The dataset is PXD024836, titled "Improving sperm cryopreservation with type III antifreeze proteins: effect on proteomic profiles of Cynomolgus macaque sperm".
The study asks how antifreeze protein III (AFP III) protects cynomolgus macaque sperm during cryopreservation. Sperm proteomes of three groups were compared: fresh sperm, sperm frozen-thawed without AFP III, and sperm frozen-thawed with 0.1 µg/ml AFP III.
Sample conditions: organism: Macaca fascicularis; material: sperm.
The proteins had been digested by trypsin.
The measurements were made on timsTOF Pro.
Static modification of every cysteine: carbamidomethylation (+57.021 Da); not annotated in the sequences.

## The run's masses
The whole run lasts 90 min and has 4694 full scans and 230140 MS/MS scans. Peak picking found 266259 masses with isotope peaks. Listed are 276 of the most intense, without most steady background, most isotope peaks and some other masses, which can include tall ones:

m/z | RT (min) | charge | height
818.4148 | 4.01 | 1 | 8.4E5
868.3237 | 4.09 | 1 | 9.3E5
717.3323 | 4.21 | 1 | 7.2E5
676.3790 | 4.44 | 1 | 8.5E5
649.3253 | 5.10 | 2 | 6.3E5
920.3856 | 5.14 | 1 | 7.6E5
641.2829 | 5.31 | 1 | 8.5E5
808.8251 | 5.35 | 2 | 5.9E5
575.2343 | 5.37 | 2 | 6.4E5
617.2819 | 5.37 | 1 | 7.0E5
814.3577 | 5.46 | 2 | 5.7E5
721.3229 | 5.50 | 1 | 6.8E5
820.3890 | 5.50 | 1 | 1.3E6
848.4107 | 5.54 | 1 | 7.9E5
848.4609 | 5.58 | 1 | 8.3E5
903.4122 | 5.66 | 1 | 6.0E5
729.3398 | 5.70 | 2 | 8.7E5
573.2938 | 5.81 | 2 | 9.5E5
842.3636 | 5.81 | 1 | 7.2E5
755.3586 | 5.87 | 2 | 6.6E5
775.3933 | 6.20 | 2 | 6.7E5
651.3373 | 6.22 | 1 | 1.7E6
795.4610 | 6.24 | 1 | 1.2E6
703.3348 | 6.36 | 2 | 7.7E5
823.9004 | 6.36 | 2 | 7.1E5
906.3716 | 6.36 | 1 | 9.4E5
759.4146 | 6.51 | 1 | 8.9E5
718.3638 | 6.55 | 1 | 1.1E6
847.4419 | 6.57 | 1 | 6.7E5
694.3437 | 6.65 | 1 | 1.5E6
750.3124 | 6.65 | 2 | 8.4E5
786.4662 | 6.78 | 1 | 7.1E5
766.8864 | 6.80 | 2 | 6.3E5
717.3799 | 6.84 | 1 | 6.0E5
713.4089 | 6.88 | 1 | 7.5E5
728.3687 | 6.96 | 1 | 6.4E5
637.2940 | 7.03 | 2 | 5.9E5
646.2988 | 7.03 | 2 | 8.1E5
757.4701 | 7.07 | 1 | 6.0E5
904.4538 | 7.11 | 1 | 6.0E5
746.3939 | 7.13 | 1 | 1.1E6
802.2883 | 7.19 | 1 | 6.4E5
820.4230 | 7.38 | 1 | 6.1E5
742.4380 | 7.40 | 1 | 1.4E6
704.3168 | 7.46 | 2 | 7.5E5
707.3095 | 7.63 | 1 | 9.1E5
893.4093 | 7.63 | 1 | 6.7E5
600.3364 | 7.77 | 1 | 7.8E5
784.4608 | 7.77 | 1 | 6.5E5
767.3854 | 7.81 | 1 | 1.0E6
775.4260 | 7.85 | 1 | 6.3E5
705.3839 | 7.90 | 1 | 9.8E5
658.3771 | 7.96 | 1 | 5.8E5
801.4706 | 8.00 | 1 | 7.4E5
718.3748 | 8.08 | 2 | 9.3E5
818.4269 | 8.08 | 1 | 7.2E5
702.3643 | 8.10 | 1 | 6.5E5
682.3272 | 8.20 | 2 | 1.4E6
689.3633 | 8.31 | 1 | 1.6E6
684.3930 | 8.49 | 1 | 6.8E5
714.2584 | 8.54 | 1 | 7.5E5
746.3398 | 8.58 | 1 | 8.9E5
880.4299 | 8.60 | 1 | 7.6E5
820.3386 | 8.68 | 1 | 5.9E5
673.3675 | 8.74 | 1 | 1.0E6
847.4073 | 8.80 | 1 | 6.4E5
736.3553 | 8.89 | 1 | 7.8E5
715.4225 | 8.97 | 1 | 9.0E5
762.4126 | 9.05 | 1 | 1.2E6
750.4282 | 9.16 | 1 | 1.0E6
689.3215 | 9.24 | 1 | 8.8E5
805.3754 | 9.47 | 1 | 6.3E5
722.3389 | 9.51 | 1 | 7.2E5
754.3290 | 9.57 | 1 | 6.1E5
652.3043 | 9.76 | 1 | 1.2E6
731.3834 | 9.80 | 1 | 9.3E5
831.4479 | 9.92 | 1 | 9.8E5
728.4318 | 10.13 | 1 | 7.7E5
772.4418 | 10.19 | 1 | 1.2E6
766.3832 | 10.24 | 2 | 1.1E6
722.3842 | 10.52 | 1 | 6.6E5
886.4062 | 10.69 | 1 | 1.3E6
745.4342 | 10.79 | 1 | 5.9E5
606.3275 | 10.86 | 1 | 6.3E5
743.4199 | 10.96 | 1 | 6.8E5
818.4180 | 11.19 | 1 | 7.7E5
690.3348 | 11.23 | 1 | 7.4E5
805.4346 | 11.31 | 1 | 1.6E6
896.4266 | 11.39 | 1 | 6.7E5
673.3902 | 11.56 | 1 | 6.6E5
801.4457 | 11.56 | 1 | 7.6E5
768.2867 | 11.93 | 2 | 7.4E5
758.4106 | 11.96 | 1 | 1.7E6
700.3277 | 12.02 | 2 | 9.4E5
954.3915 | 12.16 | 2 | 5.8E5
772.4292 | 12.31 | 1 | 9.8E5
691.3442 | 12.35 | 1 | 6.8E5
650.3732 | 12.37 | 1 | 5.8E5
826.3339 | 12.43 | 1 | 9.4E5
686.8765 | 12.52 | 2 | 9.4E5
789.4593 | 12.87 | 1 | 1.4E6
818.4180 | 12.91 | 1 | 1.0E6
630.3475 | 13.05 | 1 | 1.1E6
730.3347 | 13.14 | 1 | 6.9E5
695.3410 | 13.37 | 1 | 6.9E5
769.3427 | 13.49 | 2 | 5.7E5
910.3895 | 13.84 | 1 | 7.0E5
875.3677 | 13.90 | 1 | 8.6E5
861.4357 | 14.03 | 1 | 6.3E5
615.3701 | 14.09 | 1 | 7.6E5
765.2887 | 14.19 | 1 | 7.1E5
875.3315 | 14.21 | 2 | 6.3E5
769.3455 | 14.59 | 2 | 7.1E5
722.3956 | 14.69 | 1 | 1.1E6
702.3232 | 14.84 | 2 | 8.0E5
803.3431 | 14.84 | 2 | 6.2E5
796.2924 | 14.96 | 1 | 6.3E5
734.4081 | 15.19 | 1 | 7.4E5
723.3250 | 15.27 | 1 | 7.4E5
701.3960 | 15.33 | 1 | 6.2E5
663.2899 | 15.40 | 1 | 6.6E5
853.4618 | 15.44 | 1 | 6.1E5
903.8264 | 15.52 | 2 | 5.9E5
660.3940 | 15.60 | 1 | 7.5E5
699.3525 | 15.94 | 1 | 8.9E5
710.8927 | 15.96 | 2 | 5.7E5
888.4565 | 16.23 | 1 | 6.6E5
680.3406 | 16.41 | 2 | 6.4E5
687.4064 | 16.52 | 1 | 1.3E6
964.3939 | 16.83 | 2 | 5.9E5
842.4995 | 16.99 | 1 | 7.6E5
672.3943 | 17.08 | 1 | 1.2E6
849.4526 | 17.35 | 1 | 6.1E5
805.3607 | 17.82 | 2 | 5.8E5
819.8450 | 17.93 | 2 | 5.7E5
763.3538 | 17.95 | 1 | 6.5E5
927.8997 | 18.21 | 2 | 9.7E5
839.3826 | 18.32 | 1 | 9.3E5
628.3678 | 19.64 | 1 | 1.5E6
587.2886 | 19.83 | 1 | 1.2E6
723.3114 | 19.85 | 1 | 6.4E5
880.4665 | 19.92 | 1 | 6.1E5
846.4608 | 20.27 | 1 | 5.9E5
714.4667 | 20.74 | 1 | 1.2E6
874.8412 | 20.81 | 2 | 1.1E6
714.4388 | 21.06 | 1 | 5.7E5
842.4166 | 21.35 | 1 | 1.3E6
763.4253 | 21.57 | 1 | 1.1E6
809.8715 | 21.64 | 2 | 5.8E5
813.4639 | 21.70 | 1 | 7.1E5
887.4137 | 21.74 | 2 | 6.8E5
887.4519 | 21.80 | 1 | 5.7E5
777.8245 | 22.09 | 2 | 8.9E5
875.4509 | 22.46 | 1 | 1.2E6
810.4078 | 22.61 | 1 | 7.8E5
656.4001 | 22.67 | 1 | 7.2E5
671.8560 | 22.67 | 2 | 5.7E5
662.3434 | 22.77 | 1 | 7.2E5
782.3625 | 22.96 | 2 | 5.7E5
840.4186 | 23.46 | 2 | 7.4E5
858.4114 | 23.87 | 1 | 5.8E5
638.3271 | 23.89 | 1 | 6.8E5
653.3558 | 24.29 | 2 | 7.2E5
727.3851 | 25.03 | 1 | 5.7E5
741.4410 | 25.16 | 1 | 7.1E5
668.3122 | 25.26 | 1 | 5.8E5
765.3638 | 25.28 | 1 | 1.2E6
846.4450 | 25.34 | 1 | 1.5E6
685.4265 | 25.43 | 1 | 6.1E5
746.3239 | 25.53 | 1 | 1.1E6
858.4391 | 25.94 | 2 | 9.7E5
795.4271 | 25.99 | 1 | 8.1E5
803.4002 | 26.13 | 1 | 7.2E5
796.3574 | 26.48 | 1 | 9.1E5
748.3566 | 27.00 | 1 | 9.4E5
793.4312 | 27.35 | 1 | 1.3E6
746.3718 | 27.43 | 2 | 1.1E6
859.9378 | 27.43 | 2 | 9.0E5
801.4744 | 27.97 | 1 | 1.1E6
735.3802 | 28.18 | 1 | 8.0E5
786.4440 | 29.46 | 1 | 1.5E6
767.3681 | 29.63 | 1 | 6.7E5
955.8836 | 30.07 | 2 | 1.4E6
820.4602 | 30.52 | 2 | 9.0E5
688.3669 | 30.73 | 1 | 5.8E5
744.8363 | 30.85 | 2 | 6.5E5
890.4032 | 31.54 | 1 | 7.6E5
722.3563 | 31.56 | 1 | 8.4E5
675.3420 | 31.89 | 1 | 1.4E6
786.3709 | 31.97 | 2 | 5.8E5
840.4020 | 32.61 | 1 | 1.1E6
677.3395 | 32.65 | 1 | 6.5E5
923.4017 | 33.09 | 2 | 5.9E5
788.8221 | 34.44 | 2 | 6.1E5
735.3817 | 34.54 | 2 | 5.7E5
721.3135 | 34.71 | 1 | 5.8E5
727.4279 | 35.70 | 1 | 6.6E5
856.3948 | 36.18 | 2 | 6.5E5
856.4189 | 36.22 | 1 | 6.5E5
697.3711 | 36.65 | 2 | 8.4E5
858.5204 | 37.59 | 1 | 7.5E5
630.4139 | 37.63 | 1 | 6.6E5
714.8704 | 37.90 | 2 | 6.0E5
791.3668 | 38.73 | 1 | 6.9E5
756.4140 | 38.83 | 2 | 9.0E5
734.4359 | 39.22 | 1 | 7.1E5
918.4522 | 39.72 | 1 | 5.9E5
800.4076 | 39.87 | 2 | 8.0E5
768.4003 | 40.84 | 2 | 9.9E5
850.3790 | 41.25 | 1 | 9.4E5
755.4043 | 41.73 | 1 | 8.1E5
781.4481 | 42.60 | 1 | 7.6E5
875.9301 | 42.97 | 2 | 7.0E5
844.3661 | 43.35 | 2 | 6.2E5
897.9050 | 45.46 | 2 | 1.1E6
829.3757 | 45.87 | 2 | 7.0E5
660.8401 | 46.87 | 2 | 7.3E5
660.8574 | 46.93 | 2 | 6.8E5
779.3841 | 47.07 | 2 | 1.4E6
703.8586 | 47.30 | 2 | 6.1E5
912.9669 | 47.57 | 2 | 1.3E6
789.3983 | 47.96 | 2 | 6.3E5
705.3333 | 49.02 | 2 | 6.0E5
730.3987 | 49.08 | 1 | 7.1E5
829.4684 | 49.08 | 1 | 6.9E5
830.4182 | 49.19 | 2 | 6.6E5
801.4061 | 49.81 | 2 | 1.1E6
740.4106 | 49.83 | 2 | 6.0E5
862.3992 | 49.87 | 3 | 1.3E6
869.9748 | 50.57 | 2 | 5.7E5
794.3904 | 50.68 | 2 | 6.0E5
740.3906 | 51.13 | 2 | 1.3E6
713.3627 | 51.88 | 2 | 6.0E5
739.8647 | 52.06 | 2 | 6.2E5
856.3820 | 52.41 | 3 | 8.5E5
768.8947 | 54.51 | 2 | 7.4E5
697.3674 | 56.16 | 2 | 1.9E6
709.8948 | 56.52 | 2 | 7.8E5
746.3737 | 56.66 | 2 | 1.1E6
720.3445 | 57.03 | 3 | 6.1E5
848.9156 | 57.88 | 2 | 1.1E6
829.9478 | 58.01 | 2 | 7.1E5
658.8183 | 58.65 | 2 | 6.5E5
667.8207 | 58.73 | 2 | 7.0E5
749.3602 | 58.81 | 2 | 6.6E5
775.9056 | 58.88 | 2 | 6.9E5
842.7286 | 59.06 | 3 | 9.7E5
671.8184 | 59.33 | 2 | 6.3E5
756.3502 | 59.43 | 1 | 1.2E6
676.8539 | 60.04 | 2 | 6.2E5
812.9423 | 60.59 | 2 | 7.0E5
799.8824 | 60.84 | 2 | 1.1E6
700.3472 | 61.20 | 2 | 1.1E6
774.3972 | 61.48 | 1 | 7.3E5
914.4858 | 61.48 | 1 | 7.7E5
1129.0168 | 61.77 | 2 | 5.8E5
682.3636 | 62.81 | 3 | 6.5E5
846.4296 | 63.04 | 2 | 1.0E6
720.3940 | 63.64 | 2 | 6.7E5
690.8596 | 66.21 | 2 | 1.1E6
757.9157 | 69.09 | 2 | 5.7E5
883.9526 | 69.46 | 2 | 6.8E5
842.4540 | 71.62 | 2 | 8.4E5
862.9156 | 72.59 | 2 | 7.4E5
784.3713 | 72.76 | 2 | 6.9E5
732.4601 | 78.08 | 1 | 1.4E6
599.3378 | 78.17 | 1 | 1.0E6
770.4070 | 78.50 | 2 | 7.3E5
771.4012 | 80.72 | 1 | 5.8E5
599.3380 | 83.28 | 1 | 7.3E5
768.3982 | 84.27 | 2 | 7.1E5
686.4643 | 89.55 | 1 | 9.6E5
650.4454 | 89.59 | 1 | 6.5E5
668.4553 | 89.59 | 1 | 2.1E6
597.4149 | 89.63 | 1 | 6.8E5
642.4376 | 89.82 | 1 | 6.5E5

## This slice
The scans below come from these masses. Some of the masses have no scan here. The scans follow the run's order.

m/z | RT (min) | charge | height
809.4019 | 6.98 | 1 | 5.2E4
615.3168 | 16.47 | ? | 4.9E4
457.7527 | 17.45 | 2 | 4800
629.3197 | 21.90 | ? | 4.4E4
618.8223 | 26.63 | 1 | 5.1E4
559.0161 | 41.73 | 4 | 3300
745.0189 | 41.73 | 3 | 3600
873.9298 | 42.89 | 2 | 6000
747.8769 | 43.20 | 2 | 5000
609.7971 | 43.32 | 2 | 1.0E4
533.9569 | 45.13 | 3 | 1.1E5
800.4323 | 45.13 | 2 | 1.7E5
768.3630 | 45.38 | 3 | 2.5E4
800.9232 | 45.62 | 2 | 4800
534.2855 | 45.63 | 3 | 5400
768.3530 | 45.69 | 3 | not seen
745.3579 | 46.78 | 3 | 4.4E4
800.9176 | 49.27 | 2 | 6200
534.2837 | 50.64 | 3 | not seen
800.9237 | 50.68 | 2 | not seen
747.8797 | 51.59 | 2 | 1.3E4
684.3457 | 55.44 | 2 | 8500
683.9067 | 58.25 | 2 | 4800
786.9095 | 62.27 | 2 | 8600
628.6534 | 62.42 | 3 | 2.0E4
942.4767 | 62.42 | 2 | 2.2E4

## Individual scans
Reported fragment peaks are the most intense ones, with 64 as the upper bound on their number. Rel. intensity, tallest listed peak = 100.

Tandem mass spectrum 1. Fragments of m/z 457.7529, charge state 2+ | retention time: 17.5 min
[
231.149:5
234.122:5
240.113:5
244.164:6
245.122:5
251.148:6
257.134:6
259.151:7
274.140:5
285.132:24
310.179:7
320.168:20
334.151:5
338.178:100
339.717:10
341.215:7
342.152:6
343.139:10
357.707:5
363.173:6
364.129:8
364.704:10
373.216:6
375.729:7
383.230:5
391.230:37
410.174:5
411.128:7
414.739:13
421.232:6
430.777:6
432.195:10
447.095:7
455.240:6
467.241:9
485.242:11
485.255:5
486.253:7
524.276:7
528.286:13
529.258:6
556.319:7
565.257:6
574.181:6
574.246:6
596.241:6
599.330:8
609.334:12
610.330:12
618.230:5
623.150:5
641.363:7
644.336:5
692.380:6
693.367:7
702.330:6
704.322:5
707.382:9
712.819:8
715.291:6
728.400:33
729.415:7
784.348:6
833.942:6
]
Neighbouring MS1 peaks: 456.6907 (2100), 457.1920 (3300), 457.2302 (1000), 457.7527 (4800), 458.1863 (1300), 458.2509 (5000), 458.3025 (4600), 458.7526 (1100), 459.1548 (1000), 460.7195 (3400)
Possible sequences:
1. SVSLHFPK 0.99
Explained peaks: {"244.164": "y2", "274.140": "b3", "364.704": "y6(2+)", "391.230": "y3", "524.276": "b5", "528.286": "y4", "728.400": "y6"}

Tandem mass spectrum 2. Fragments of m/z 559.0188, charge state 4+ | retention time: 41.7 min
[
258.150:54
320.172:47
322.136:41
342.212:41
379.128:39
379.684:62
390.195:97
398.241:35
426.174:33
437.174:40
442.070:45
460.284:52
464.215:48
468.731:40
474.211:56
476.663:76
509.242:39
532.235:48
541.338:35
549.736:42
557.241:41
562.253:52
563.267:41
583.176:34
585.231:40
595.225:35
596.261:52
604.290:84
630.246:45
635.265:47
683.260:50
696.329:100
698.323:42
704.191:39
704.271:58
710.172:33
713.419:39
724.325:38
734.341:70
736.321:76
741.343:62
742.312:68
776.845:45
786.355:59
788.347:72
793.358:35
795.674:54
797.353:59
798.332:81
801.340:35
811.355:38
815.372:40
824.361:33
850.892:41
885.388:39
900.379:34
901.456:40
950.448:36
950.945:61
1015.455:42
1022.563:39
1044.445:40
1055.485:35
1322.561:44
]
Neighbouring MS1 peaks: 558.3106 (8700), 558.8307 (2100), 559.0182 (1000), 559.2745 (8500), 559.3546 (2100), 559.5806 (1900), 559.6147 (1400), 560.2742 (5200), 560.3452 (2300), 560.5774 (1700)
Possible sequences:
1. VAYSLNGHEFNFIHDVNEK 0.90
Explained peaks: {"390.195": "y3", "604.290": "y5", "696.329": "y11(2+)", "724.325": "y6-17", "741.343": "y6", "793.358": "y13(2+)", "950.448": "y16(2+)", "950.945": "y16(2+)+i"}

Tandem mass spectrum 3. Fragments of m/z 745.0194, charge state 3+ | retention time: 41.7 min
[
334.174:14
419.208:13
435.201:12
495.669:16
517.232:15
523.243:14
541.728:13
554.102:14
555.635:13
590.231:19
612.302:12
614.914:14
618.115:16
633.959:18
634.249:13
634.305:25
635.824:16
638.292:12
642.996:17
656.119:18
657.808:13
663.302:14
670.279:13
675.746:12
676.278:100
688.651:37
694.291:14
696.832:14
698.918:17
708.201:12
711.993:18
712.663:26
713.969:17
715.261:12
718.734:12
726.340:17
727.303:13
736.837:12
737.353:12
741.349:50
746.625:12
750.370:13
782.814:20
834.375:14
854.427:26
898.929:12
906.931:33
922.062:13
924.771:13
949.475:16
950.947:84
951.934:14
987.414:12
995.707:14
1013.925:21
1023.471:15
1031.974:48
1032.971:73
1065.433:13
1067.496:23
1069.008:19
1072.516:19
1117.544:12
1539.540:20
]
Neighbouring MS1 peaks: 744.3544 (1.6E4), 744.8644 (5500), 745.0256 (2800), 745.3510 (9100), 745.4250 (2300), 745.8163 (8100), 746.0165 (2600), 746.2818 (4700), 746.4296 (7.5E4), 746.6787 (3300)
Possible sequences:
1. VAYSLNGHEFNFIHDVNEK 0.90
Explained peaks: {"334.174": "b3", "419.208": "y7-17(2+)", "741.349": "y6", "854.427": "y7", "906.931": "y15(2+)", "1023.471": "y17-17(2+)", "1031.974": "y17(2+)", "1067.496": "y18(2+)"}

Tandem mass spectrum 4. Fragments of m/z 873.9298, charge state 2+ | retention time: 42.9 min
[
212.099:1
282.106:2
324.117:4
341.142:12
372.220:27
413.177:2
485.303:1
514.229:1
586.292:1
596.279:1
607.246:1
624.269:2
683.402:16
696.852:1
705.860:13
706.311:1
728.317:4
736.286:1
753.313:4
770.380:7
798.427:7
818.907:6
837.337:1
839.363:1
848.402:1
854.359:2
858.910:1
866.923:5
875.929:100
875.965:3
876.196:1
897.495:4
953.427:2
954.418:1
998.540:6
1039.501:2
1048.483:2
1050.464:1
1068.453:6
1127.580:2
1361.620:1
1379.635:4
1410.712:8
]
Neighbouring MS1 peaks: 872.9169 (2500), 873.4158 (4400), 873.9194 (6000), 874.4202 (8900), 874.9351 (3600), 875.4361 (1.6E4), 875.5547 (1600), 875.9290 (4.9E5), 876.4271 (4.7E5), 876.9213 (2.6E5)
Possible sequences:
1. TLGQWIAENQDSLGSK 0.60
Explained peaks: {"586.292": "b5", "848.402": "y8", "1048.483": "y10"}

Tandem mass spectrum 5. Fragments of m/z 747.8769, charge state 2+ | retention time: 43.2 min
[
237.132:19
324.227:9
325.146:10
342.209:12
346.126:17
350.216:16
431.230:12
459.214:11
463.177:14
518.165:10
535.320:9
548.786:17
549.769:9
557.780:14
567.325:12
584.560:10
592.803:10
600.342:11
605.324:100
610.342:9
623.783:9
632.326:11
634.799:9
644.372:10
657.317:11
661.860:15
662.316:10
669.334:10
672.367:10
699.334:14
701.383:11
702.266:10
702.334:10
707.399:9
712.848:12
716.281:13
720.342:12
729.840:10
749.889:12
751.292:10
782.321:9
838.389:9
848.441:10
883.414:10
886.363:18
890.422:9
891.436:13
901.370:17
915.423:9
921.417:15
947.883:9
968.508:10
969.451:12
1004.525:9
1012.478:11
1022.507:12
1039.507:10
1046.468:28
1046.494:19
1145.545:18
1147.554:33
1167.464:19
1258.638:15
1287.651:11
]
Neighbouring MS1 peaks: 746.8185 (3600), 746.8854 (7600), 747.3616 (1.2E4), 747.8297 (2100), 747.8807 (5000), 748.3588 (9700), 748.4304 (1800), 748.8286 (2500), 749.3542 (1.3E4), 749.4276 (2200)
Possible sequences:
1. VHIVYYDPDVFK 0.99
Explained peaks: {"237.132": "b2", "350.216": "b3", "605.324": "y5", "702.334": "y6-18", "720.342": "y6", "883.414": "y7", "890.422": "b7", "1046.494": "y8", "1145.545": "y9", "1258.638": "y10"}

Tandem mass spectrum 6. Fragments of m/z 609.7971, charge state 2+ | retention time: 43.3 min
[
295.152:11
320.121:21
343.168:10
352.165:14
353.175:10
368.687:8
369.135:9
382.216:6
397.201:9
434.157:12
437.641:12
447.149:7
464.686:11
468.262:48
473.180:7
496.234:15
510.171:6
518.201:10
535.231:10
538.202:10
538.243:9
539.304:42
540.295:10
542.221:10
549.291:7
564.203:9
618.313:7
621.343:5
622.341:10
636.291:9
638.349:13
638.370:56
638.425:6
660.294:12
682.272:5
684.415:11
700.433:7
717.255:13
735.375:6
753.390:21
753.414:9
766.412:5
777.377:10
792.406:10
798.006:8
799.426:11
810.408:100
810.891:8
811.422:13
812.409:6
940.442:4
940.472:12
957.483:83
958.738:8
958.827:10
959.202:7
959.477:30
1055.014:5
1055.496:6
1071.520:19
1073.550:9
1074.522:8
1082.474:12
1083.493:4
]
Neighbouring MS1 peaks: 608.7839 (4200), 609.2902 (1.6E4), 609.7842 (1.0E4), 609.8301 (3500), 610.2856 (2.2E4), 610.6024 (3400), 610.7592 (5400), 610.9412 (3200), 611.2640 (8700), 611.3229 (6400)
Possible sequences:
1. FNFGDVAVGHR 0.99
Explained peaks: {"295.152": "y2-17", "320.121": "int(FGD)", "352.165": "y3-17", "368.687": "y7-17(2+)", "397.201": "y8-17(2+)", "468.262": "y4", "539.304": "y5", "564.203": "b5-17", "621.343": "y6-17", "638.370": "y6", "735.375": "y7-18", "753.390": "y7", "792.406": "y8-18", "810.408": "y8", "940.472": "y9-17", "957.483": "y9", "1071.520": "y10"}

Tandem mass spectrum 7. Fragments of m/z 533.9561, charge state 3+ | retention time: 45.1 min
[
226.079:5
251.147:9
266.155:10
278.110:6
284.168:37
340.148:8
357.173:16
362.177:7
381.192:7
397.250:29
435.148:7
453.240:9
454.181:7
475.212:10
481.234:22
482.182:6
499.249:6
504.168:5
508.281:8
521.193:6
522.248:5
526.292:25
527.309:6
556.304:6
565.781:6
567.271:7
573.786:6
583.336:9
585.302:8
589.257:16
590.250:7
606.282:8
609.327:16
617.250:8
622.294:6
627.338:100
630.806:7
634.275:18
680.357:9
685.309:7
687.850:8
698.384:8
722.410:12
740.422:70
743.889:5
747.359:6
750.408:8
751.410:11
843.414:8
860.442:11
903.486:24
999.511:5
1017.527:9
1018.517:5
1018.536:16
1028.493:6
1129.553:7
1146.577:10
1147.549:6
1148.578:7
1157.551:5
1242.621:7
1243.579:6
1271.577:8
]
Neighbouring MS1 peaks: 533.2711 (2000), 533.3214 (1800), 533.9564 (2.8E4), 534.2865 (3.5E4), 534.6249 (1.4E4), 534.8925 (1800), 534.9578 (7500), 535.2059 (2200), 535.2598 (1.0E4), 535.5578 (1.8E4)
Possible sequences:
1. LILNENYLTELHK 0.99
Explained peaks: {"251.147": "int(LH)", "278.110": "int(NY)", "284.168": "y2", "357.173": "int(LNE)", "397.250": "y3", "481.234": "int(TELH)", "508.281": "y4-18", "521.193": "int(NENY)", "526.292": "y4", "573.786": "y9(2+)", "583.336": "b5", "609.327": "y5-18", "622.294": "y10-17(2+)", "627.338": "y5", "630.806": "y10(2+)", "680.357": "b6-17", "722.410": "y6-18", "740.422": "y6", "743.889": "y12(2+)", "843.414": "b7-17", "860.442": "b7", "903.486": "y7", "999.511": "y8-18", "1017.527": "y8", "1243.579": "y10-17"}

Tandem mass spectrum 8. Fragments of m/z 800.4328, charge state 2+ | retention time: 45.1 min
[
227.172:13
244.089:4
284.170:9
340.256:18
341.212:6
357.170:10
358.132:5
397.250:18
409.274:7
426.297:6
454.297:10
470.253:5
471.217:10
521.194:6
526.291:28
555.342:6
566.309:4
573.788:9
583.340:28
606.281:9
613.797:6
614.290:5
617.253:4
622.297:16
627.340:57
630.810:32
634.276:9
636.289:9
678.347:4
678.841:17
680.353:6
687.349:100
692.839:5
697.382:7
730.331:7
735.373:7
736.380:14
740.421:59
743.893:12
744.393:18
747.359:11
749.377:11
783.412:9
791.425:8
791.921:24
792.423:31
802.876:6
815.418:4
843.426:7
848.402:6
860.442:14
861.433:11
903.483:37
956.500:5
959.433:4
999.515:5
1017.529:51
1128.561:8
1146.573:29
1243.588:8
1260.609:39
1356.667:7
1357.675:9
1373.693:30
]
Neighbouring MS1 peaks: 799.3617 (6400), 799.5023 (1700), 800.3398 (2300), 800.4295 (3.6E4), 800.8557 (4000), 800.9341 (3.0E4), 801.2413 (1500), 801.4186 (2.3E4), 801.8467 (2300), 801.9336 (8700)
Same neutral mass as scan 7, at another charge and at about the same time. Shared peaks include scan 7's y4, y5, y6, y7, y8, y9(2+), y10(2+) and y12(2+).
Possible sequences:
1. LILNENYLTELHK 0.99
Explained peaks: {"227.172": "b2", "244.089": "int(NE)", "284.170": "y2", "340.256": "b3", "341.212": "int(ILN)", "357.170": "int(LNE)", "358.132": "int(NEN)", "397.250": "y3", "454.297": "b4", "470.253": "int(ILNE)", "471.217": "int(LNEN)", "521.194": "int(NENY)", "526.291": "y4", "555.342": "a5", "566.309": "b5-17", "573.788": "y9(2+)", "583.340": "b5", "622.297": "y10-17(2+)", "627.340": "y5", "630.810": "y10(2+)", "678.347": "y11-18(2+)", "678.841": "y11-17(2+)", "680.353": "b6-17", "687.349": "y11(2+)", "697.382": "b6", "735.373": "y12-17(2+)", "740.421": "y6", "743.893": "y12(2+)", "744.393": "y12(2+)+i", "791.425": "parent-18(2+)", "791.921": "parent-17(2+)", "792.423": "parent-17(2+)+i", "860.442": "b7", "903.483": "y7", "956.500": "b8-17", "999.515": "y8-18", "1017.529": "y8", "1128.561": "y9-18", "1146.573": "y9", "1243.588": "y10-17", "1260.609": "y10", "1356.667": "y11-17", "1357.675": "y11-17+i", "1373.693": "y11"}

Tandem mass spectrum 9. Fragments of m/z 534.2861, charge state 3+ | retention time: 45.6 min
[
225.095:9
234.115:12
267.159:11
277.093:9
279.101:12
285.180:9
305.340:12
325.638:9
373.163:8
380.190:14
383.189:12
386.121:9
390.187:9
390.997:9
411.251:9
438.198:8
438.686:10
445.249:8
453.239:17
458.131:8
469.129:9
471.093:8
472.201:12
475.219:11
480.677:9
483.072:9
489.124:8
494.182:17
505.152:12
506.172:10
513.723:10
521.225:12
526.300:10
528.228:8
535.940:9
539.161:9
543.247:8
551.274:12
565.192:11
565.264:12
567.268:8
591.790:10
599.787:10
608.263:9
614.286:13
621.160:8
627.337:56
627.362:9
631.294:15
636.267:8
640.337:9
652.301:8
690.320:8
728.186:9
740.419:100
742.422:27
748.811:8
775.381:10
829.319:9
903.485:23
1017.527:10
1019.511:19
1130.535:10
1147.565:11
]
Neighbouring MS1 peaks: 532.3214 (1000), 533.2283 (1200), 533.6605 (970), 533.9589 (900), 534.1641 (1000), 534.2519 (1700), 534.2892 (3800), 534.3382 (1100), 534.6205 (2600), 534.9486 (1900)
Against scan 8, this peptide measures about 0.99 Da heavier. Shared peaks include scan 8's y4, y5, y6, y7 and y8. Shifted by that mass, divided by the ion's charge: scan 8's y10(2+) to 631.294.
Possible sequences:
1. LILN(+0.98)ENYLTELHK 0.80
2. LILNEN(+0.98)YLTELHK 0.15
Same sequence; the site is what is uncertain.
Explained peaks, assuming the first: {"380.190": "int(ELH)", "472.201": "int(LN(+0.98)EN)", "526.300": "y4", "565.264": "y9-17(2+)", "627.337": "y5", "631.294": "y10(2+)", "740.419": "y6", "903.485": "y7", "1017.527": "y8"}

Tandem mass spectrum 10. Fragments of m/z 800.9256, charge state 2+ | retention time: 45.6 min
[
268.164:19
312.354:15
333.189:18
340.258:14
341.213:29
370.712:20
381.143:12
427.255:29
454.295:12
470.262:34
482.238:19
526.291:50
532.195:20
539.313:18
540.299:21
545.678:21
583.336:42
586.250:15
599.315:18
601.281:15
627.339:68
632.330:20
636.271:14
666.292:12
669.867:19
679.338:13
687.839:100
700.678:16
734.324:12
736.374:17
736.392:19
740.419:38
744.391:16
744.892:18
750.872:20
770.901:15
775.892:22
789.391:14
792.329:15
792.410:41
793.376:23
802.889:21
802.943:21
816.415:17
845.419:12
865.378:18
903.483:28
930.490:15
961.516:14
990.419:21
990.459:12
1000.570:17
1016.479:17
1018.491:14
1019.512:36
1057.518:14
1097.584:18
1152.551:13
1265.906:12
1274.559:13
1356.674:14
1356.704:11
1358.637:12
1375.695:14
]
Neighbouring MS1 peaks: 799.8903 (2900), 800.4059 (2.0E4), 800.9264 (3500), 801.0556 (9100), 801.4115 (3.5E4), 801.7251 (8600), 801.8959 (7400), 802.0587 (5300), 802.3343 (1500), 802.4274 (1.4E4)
Compared with scan 8, the neutral mass is about 0.99 Da heavier. The peaks in common include scan 8's b3, b4, b5, y4, y5, y6 and y7. Shifted by that mass, divided by the ion's charge: that scan's y11(2+) to 687.839, y12(2+) to 744.391.
Possible sequences:
1. LILNEN(+0.98)YLTELHK 0.99
Explained peaks: {"340.258": "b3", "341.213": "int(ILN)", "370.712": "y6(2+)", "454.295": "b4", "526.291": "y4", "583.336": "b5", "627.339": "y5", "687.839": "y11(2+)", "740.419": "y6", "744.391": "y12(2+)", "744.892": "y12(2+)+i", "792.410": "parent-17(2+)", "903.483": "y7", "1356.674": "y11-18"}

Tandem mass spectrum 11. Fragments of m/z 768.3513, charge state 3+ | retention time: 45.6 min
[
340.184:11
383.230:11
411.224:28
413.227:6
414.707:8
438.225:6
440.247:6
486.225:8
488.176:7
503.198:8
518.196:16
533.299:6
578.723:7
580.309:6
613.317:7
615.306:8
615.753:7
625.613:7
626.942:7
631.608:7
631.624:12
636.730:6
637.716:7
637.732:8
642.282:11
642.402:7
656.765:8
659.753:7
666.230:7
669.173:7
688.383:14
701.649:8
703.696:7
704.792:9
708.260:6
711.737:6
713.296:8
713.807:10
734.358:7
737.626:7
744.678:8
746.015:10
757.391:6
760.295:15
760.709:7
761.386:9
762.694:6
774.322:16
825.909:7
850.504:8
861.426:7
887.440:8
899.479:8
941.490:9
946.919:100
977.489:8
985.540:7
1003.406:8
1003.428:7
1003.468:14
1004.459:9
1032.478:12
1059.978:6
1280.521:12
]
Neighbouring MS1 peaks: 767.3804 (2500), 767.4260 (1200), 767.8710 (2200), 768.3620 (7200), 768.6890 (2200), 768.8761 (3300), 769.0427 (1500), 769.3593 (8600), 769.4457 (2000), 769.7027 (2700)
Possible sequences:
1. APELPAVAEFSTSETMGHSADR 0.60
Explained peaks: {"340.184": "int(PEL)", "383.230": "a4", "411.224": "b4", "704.792": "y13-17(2+)", "744.678": "y21(3+)", "946.919": "y18(2+)", "1003.428": "y9", "1003.468": "y19(2+)"}

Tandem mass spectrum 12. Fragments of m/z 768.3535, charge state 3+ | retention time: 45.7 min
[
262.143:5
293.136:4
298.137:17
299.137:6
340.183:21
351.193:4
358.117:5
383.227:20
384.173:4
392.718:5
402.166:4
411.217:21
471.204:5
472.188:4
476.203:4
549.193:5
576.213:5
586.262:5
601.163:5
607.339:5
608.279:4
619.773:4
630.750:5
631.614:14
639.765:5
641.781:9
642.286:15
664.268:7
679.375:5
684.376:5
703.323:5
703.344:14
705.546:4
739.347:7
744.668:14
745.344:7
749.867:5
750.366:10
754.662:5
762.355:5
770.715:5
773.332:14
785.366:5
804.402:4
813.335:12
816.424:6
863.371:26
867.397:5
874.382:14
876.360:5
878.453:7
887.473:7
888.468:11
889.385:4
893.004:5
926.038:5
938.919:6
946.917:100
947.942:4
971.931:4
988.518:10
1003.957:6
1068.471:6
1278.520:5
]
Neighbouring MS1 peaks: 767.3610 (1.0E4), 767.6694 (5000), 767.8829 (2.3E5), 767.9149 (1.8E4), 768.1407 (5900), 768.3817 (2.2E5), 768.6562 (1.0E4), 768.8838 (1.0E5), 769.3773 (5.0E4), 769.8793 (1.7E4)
Possible sequences:
1. APELPAVAEFSTSETMGHSADR 0.90
Explained peaks: {"293.136": "y5(2+)", "298.137": "b3", "340.183": "int(PEL)", "383.227": "a4", "411.217": "b4", "607.339": "int(PELPAV)", "630.750": "y12-18(2+)", "639.765": "y12(2+)", "642.286": "y6", "744.668": "y21(3+)", "762.355": "parent-18(3+)", "773.332": "y7", "813.335": "y15(2+)", "874.382": "y8", "878.453": "b9", "889.385": "y17-18(2+)", "946.917": "y18(2+)", "971.931": "b19(2+)", "1278.520": "y12"}

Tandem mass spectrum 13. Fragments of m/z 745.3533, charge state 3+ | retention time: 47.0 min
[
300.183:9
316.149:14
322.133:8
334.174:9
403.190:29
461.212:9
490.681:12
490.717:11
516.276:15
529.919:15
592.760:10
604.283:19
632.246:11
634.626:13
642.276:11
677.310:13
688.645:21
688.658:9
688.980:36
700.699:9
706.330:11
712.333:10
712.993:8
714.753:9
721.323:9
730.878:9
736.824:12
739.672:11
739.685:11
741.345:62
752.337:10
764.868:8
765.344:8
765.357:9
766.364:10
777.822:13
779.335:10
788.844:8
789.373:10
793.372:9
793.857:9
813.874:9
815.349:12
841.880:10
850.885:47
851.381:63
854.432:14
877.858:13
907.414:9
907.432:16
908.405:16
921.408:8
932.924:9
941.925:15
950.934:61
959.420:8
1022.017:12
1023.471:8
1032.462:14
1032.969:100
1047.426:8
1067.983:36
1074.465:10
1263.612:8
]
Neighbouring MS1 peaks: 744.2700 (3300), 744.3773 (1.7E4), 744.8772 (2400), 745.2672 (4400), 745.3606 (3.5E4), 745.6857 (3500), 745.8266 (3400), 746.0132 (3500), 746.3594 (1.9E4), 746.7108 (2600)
Compared with scan 2, this peptide measures about 0.99 Da heavier. The peaks in common include scan 2's y5, y6 and y13(2+). Shifted by that mass, divided by the ion's charge: that scan's y16(2+) to 950.934.
Possible sequences:
1. VAYSLN(+0.98)GHEFNFIHDVNEK 0.80
2. VAYSLNGHEFN(+0.98)FIHDVNEK 0.15
Same sequence; the site is what is uncertain.
Explained peaks, assuming the first: {"316.149": "int(SLN(+0.98))", "334.174": "b3", "403.190": "b4-18", "516.276": "b5-18", "604.283": "y5", "688.645": "y17(3+)", "688.980": "y17(3+)+i", "706.330": "b7", "739.685": "parent-17(3+)", "741.345": "y6", "764.868": "y12(2+)", "793.372": "y13(2+)", "841.880": "y14-18(2+)", "850.885": "y14(2+)", "851.381": "y14(2+)+i", "854.432": "y7", "907.432": "y15(2+)", "941.925": "y16-18(2+)", "950.934": "y16(2+)", "1023.471": "y17-18(2+)", "1032.462": "y17(2+)", "1067.983": "y18(2+)"}

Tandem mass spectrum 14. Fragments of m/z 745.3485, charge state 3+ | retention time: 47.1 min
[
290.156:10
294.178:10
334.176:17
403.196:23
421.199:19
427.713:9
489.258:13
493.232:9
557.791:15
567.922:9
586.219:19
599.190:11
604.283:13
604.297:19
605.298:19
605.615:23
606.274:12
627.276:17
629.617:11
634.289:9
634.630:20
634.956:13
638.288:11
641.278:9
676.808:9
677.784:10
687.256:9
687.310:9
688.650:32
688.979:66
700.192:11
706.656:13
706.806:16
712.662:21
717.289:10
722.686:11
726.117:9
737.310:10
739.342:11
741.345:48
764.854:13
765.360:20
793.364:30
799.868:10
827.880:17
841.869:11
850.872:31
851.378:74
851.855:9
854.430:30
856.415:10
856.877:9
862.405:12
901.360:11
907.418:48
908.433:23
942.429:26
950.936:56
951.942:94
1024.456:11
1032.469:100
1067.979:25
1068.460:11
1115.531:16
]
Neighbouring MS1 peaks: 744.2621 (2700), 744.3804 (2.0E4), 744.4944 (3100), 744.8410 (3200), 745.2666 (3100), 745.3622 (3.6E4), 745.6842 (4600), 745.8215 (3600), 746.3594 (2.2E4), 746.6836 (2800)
Against scan 2, this peptide measures about 0.98 Da heavier. Shared peaks include that scan's y5, y6 and y13(2+). Shifted by that mass, divided by the ion's charge: that scan's y16(2+) to 950.936.
Possible sequences:
1. VAYSLN(+0.98)GHEFNFIHDVNEK 0.99
Explained peaks: {"334.176": "b3", "403.196": "b4-18", "421.199": "b4", "427.713": "y7(2+)", "489.258": "y4", "604.297": "y5", "634.289": "y16(3+)", "687.310": "y11-18(2+)", "688.650": "y17(3+)", "688.979": "y17(3+)+i", "739.342": "parent-18(3+)", "741.345": "y6", "764.854": "y12(2+)", "765.360": "y12(2+)+i", "793.364": "y13(2+)", "841.869": "y14-18(2+)", "850.872": "y14(2+)", "854.430": "y7", "907.418": "y15(2+)", "942.429": "y16-17(2+)", "950.936": "y16(2+)", "1032.469": "y17(2+)", "1067.979": "y18(2+)", "1115.531": "y9"}

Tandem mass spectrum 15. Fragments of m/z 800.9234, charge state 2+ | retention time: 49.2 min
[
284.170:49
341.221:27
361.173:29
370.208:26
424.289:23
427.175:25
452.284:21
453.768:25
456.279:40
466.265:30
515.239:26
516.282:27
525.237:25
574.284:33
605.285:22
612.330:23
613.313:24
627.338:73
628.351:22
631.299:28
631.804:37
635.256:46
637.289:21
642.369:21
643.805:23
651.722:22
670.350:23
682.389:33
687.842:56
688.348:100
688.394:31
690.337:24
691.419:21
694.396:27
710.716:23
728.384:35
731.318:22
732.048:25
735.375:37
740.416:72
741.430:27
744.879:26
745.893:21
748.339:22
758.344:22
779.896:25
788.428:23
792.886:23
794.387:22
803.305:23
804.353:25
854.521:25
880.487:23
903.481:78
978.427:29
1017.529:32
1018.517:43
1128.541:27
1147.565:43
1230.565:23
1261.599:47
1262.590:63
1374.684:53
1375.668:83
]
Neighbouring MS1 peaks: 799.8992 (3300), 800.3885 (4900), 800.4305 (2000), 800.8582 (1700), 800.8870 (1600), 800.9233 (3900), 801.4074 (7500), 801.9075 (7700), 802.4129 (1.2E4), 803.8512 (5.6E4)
The same precursor as scan 10, but 4 min later. The peaks in common include scan 10's y5, y6, y7 and y11(2+).
Possible sequences:
1. LILNEN(+0.98)YLTELHK 0.98
Explained peaks: {"284.170": "y2", "574.284": "y9(2+)", "627.338": "y5", "631.299": "y10(2+)", "631.804": "y10(2+)+i", "687.842": "y11(2+)", "735.375": "y12-18(2+)", "740.416": "y6", "903.481": "y7", "1018.517": "y8", "1147.565": "y9", "1261.599": "y10", "1374.684": "y11"}

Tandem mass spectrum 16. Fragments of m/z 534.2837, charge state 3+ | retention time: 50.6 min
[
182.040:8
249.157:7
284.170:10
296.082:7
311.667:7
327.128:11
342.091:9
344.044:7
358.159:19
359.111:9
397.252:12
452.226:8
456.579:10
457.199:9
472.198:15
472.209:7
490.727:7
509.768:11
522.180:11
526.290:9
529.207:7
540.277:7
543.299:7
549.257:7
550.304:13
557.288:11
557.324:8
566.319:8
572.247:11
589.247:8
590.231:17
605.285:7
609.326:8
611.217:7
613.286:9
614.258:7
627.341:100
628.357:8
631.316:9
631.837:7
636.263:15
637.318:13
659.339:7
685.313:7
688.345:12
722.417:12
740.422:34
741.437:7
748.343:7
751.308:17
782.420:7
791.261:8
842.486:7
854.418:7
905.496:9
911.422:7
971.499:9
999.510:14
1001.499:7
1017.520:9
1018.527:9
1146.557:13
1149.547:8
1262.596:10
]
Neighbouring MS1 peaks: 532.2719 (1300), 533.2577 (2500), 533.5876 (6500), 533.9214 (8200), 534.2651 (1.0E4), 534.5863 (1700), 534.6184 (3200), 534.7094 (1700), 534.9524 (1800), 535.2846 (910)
The same neutral mass as scan 15, in a different charge state. A modification may sit on another residue here, which would move the fragments between the two sites. Recurring here: scan 15's y2, y5 and y6.
Possible sequences:
1. LILN(+0.98)ENYLTELHK 0.60
2. LILNEN(+0.98)YLTELHK 0.30
Same sequence; the site is what is uncertain.
Explained peaks, assuming the first: {"284.170": "y2", "358.159": "int(LN(+0.98)E)", "397.252": "y3", "472.198": "int(LN(+0.98)EN)", "522.180": "int(N(+0.98)ENY)", "526.290": "y4", "566.319": "b5-18", "609.326": "y5-18", "627.341": "y5", "631.316": "y10(2+)", "722.417": "y6-18", "740.422": "y6", "999.510": "y8-18", "1017.520": "y8", "1018.527": "y8+i", "1146.557": "y9"}

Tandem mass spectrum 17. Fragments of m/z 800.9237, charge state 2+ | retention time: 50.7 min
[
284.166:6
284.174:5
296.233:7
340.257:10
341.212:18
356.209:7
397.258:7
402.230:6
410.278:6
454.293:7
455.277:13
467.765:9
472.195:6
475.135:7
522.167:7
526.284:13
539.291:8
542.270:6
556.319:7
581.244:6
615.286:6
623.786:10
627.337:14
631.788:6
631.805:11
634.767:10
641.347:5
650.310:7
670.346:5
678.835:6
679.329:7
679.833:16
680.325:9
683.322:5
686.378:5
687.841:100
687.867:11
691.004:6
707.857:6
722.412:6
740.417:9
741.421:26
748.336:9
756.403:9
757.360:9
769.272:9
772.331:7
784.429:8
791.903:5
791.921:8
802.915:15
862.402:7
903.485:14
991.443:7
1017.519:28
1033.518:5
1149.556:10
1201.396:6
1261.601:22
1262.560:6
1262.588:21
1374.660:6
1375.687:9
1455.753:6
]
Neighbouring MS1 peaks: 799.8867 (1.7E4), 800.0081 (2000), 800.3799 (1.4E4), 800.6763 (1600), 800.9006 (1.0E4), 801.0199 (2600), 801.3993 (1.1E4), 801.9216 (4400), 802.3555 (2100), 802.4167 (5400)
Same precursor as scan 15. A modification may sit on another residue here, which would move the fragments between the two sites. Recurring here: that scan's y2, y5, y6, y7, y10, y11 and y11(2+).
Possible sequences:
1. LILN(+0.98)ENYLTELHK 0.95
Explained peaks: {"284.174": "y2", "340.257": "b3", "397.258": "y3", "455.277": "b4", "526.284": "y4", "627.337": "y5", "678.835": "y11-18(2+)", "679.329": "y11-17(2+)", "687.841": "y11(2+)", "722.412": "y6-18", "740.417": "y6", "791.921": "parent-18(2+)", "903.485": "y7", "1017.519": "y8", "1261.601": "y10", "1374.660": "y11"}

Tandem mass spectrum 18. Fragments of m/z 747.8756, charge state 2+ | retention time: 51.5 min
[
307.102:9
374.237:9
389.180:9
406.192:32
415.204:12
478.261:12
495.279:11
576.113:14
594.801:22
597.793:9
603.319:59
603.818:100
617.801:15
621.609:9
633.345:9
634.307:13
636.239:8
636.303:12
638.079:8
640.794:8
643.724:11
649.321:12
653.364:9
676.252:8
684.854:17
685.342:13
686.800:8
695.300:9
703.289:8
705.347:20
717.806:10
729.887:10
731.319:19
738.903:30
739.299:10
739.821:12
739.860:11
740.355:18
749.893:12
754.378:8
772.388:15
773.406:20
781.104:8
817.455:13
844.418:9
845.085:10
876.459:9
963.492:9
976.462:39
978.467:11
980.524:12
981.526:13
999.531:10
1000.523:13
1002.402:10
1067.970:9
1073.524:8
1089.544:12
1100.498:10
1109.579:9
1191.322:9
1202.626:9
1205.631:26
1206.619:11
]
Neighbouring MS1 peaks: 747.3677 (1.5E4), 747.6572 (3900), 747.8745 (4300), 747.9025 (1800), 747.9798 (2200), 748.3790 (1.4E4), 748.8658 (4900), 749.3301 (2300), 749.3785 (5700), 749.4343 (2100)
Possible sequences:
1. YELIDIPMDSK(+43.01)K 0.30
2. YELIDIPMDSKK(+43.01) 0.05
Same sequence; the site is what is uncertain.
Explained peaks, assuming the first: {"406.192": "b3", "844.418": "y7-17", "976.462": "y8", "1089.544": "y9", "1202.626": "y10"}

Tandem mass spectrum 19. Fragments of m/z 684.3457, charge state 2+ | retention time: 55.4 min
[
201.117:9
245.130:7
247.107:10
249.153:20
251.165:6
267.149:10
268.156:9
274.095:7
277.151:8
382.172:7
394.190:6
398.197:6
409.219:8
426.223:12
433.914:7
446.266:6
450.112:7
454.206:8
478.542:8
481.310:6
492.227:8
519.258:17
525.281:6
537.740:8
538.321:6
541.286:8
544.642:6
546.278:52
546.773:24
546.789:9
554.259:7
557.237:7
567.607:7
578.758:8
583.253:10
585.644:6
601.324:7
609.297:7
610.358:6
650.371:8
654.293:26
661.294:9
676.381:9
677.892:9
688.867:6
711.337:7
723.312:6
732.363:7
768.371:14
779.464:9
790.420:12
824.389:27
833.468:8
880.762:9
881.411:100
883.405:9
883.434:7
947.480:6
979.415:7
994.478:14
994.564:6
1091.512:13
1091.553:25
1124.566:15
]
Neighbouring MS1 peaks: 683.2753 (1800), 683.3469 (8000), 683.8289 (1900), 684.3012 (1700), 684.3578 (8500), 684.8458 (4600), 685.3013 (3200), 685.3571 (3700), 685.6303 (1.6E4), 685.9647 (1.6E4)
Possible sequences:
1. YLPIGGLAEFCK 0.99
Explained peaks: {"249.153": "a2", "277.151": "b2", "454.206": "y3", "546.278": "y10(2+)", "583.253": "y4", "601.324": "b6", "654.293": "y5", "824.389": "y7", "881.411": "y8", "994.478": "y9", "1091.553": "y10"}

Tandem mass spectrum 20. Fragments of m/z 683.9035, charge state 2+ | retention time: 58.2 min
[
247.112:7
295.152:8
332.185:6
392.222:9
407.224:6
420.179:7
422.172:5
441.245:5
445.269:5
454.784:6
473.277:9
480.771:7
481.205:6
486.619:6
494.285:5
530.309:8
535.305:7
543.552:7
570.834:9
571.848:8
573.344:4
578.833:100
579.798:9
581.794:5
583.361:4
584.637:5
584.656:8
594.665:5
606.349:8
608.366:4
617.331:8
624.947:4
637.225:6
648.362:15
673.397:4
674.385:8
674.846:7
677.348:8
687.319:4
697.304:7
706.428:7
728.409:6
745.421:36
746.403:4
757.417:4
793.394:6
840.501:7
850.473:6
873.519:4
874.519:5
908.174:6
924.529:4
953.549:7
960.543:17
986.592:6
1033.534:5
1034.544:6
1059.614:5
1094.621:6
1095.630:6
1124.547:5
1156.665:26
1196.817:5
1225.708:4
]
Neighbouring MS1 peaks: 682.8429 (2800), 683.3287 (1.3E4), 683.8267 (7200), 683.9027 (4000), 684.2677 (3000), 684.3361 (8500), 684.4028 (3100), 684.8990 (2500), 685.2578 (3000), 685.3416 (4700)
Possible sequences:
1. PIPVSKPPVFTGK 0.99
Explained peaks: {"441.245": "int(PPVF)", "480.771": "y9(2+)", "494.285": "b5", "530.309": "y10(2+)", "573.344": "b11-18(2+)", "578.833": "y11(2+)", "648.362": "y6", "745.421": "y7", "873.519": "y8", "960.543": "y9", "1059.614": "y10", "1156.665": "y11"}

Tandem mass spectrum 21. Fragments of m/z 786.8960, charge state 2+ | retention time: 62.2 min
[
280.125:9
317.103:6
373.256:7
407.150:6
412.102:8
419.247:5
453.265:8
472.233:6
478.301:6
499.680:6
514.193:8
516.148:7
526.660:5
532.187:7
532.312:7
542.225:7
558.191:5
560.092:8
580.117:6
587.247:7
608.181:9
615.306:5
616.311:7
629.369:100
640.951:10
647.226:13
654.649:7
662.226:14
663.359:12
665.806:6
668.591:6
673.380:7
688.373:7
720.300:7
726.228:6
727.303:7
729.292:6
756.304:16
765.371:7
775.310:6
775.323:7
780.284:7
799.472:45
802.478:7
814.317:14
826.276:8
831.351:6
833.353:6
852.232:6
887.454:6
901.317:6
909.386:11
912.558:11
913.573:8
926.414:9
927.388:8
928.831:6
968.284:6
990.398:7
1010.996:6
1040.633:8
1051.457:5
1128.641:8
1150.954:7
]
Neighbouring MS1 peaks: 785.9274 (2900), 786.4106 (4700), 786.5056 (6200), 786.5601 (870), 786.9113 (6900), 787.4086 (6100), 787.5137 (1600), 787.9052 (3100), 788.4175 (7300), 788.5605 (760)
Possible sequences:
1. DNSESQLGIPLFPR 0.90
Explained peaks: {"419.247": "y3", "516.148": "b5-17", "629.369": "y5", "663.359": "y12-18(2+)", "756.304": "b7-18", "799.472": "y7", "814.317": "b8-17", "831.351": "b8", "912.558": "y8", "926.414": "b9-18", "927.388": "b9-17", "1040.633": "y9"}

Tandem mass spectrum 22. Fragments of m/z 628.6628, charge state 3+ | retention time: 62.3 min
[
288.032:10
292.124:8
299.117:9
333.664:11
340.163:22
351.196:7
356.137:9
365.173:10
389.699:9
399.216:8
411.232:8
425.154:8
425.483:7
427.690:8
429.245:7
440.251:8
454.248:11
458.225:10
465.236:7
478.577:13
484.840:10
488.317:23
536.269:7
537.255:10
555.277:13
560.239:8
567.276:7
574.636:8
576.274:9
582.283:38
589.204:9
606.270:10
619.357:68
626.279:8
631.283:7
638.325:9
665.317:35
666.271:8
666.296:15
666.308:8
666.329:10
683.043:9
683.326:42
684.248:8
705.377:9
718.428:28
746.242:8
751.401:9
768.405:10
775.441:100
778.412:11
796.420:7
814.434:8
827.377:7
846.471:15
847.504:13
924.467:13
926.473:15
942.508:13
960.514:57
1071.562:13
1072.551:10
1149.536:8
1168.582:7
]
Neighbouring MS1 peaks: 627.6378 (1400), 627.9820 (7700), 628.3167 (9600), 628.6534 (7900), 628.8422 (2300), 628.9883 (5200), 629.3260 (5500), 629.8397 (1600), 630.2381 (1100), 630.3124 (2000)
Possible sequences:
1. PQNIETLQNAGVMSLLR 0.99
Explained peaks: {"340.163": "b3", "351.196": "y6-17(2+)", "488.317": "y4", "536.269": "y10-17(2+)", "582.283": "b5", "619.357": "y5", "665.317": "b6-18", "666.308": "b6-17", "683.326": "b6", "718.428": "y6", "775.441": "y7", "778.412": "b7-18", "796.420": "b7", "846.471": "y8", "924.467": "b8", "942.508": "y9-18", "960.514": "y9", "1071.562": "y10-17", "1149.536": "b11-17"}

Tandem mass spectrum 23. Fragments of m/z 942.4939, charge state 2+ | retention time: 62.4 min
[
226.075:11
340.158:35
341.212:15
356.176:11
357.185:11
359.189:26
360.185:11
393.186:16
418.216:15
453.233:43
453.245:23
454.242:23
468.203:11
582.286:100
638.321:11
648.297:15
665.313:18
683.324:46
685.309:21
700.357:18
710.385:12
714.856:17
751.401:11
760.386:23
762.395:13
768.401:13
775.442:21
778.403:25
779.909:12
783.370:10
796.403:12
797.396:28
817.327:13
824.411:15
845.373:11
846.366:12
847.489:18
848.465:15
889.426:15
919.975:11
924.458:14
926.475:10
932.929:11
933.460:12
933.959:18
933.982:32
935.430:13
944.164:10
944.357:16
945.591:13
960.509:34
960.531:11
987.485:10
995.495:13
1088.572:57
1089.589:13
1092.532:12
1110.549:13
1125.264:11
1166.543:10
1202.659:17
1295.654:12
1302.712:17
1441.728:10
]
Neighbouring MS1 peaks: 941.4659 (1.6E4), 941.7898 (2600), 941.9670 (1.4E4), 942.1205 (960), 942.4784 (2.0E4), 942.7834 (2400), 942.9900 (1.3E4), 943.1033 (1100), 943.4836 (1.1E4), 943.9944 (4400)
The same neutral mass as scan 22, in a different charge state and at about the same time. Recurring here: scan 22's b3, b5, b6, b7, b8, y7 and y9.
Possible sequences:
1. PQNIETLQNAGVMSLLR 0.90
Explained peaks: {"340.158": "b3", "453.245": "b4", "582.286": "b5", "665.313": "b6-18", "683.324": "b6", "775.442": "y7", "778.403": "b7-18", "796.403": "b7", "924.458": "b8", "933.982": "parent-17(2+)", "960.531": "y9", "1088.572": "y10", "1092.532": "b10-17", "1302.712": "y12"}

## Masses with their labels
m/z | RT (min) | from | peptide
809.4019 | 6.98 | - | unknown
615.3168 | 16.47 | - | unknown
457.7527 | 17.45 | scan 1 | SVSLHFPK
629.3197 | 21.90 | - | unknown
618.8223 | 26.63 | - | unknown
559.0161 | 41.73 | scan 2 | VAYSLNGHEFNFIHDVNEK
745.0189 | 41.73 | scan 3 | VAYSLNGHEFNFIHDVNEK
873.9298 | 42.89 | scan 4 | TLGQWIAENQDSLGSK (uncertain)
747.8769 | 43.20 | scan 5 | VHIVYYDPDVFK
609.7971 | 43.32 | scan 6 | FNFGDVAVGHR
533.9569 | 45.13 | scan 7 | LILNENYLTELHK
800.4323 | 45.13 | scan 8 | LILNENYLTELHK
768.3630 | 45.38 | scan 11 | APELPAVAEFSTSETMGHSADR (uncertain)
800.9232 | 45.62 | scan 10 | LILNEN(+0.98)YLTELHK
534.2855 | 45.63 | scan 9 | LILN(+0.98)ENYLTELHK (site uncertain)
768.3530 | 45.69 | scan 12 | APELPAVAEFSTSETMGHSADR
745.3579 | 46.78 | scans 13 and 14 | VAYSLN(+0.98)GHEFNFIHDVNEK
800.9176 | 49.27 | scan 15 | LILNEN(+0.98)YLTELHK
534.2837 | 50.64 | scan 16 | LILN(+0.98)ENYLTELHK (site uncertain)
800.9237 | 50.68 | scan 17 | LILN(+0.98)ENYLTELHK
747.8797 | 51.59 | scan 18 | YELIDIPMDSK(+43.01)K (only a guess)
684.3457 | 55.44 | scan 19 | YLPIGGLAEFCK
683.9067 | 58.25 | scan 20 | PIPVSKPPVFTGK
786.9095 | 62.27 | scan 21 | DNSESQLGIPLFPR
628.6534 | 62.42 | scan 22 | PQNIETLQNAGVMSLLR
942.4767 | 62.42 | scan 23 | PQNIETLQNAGVMSLLR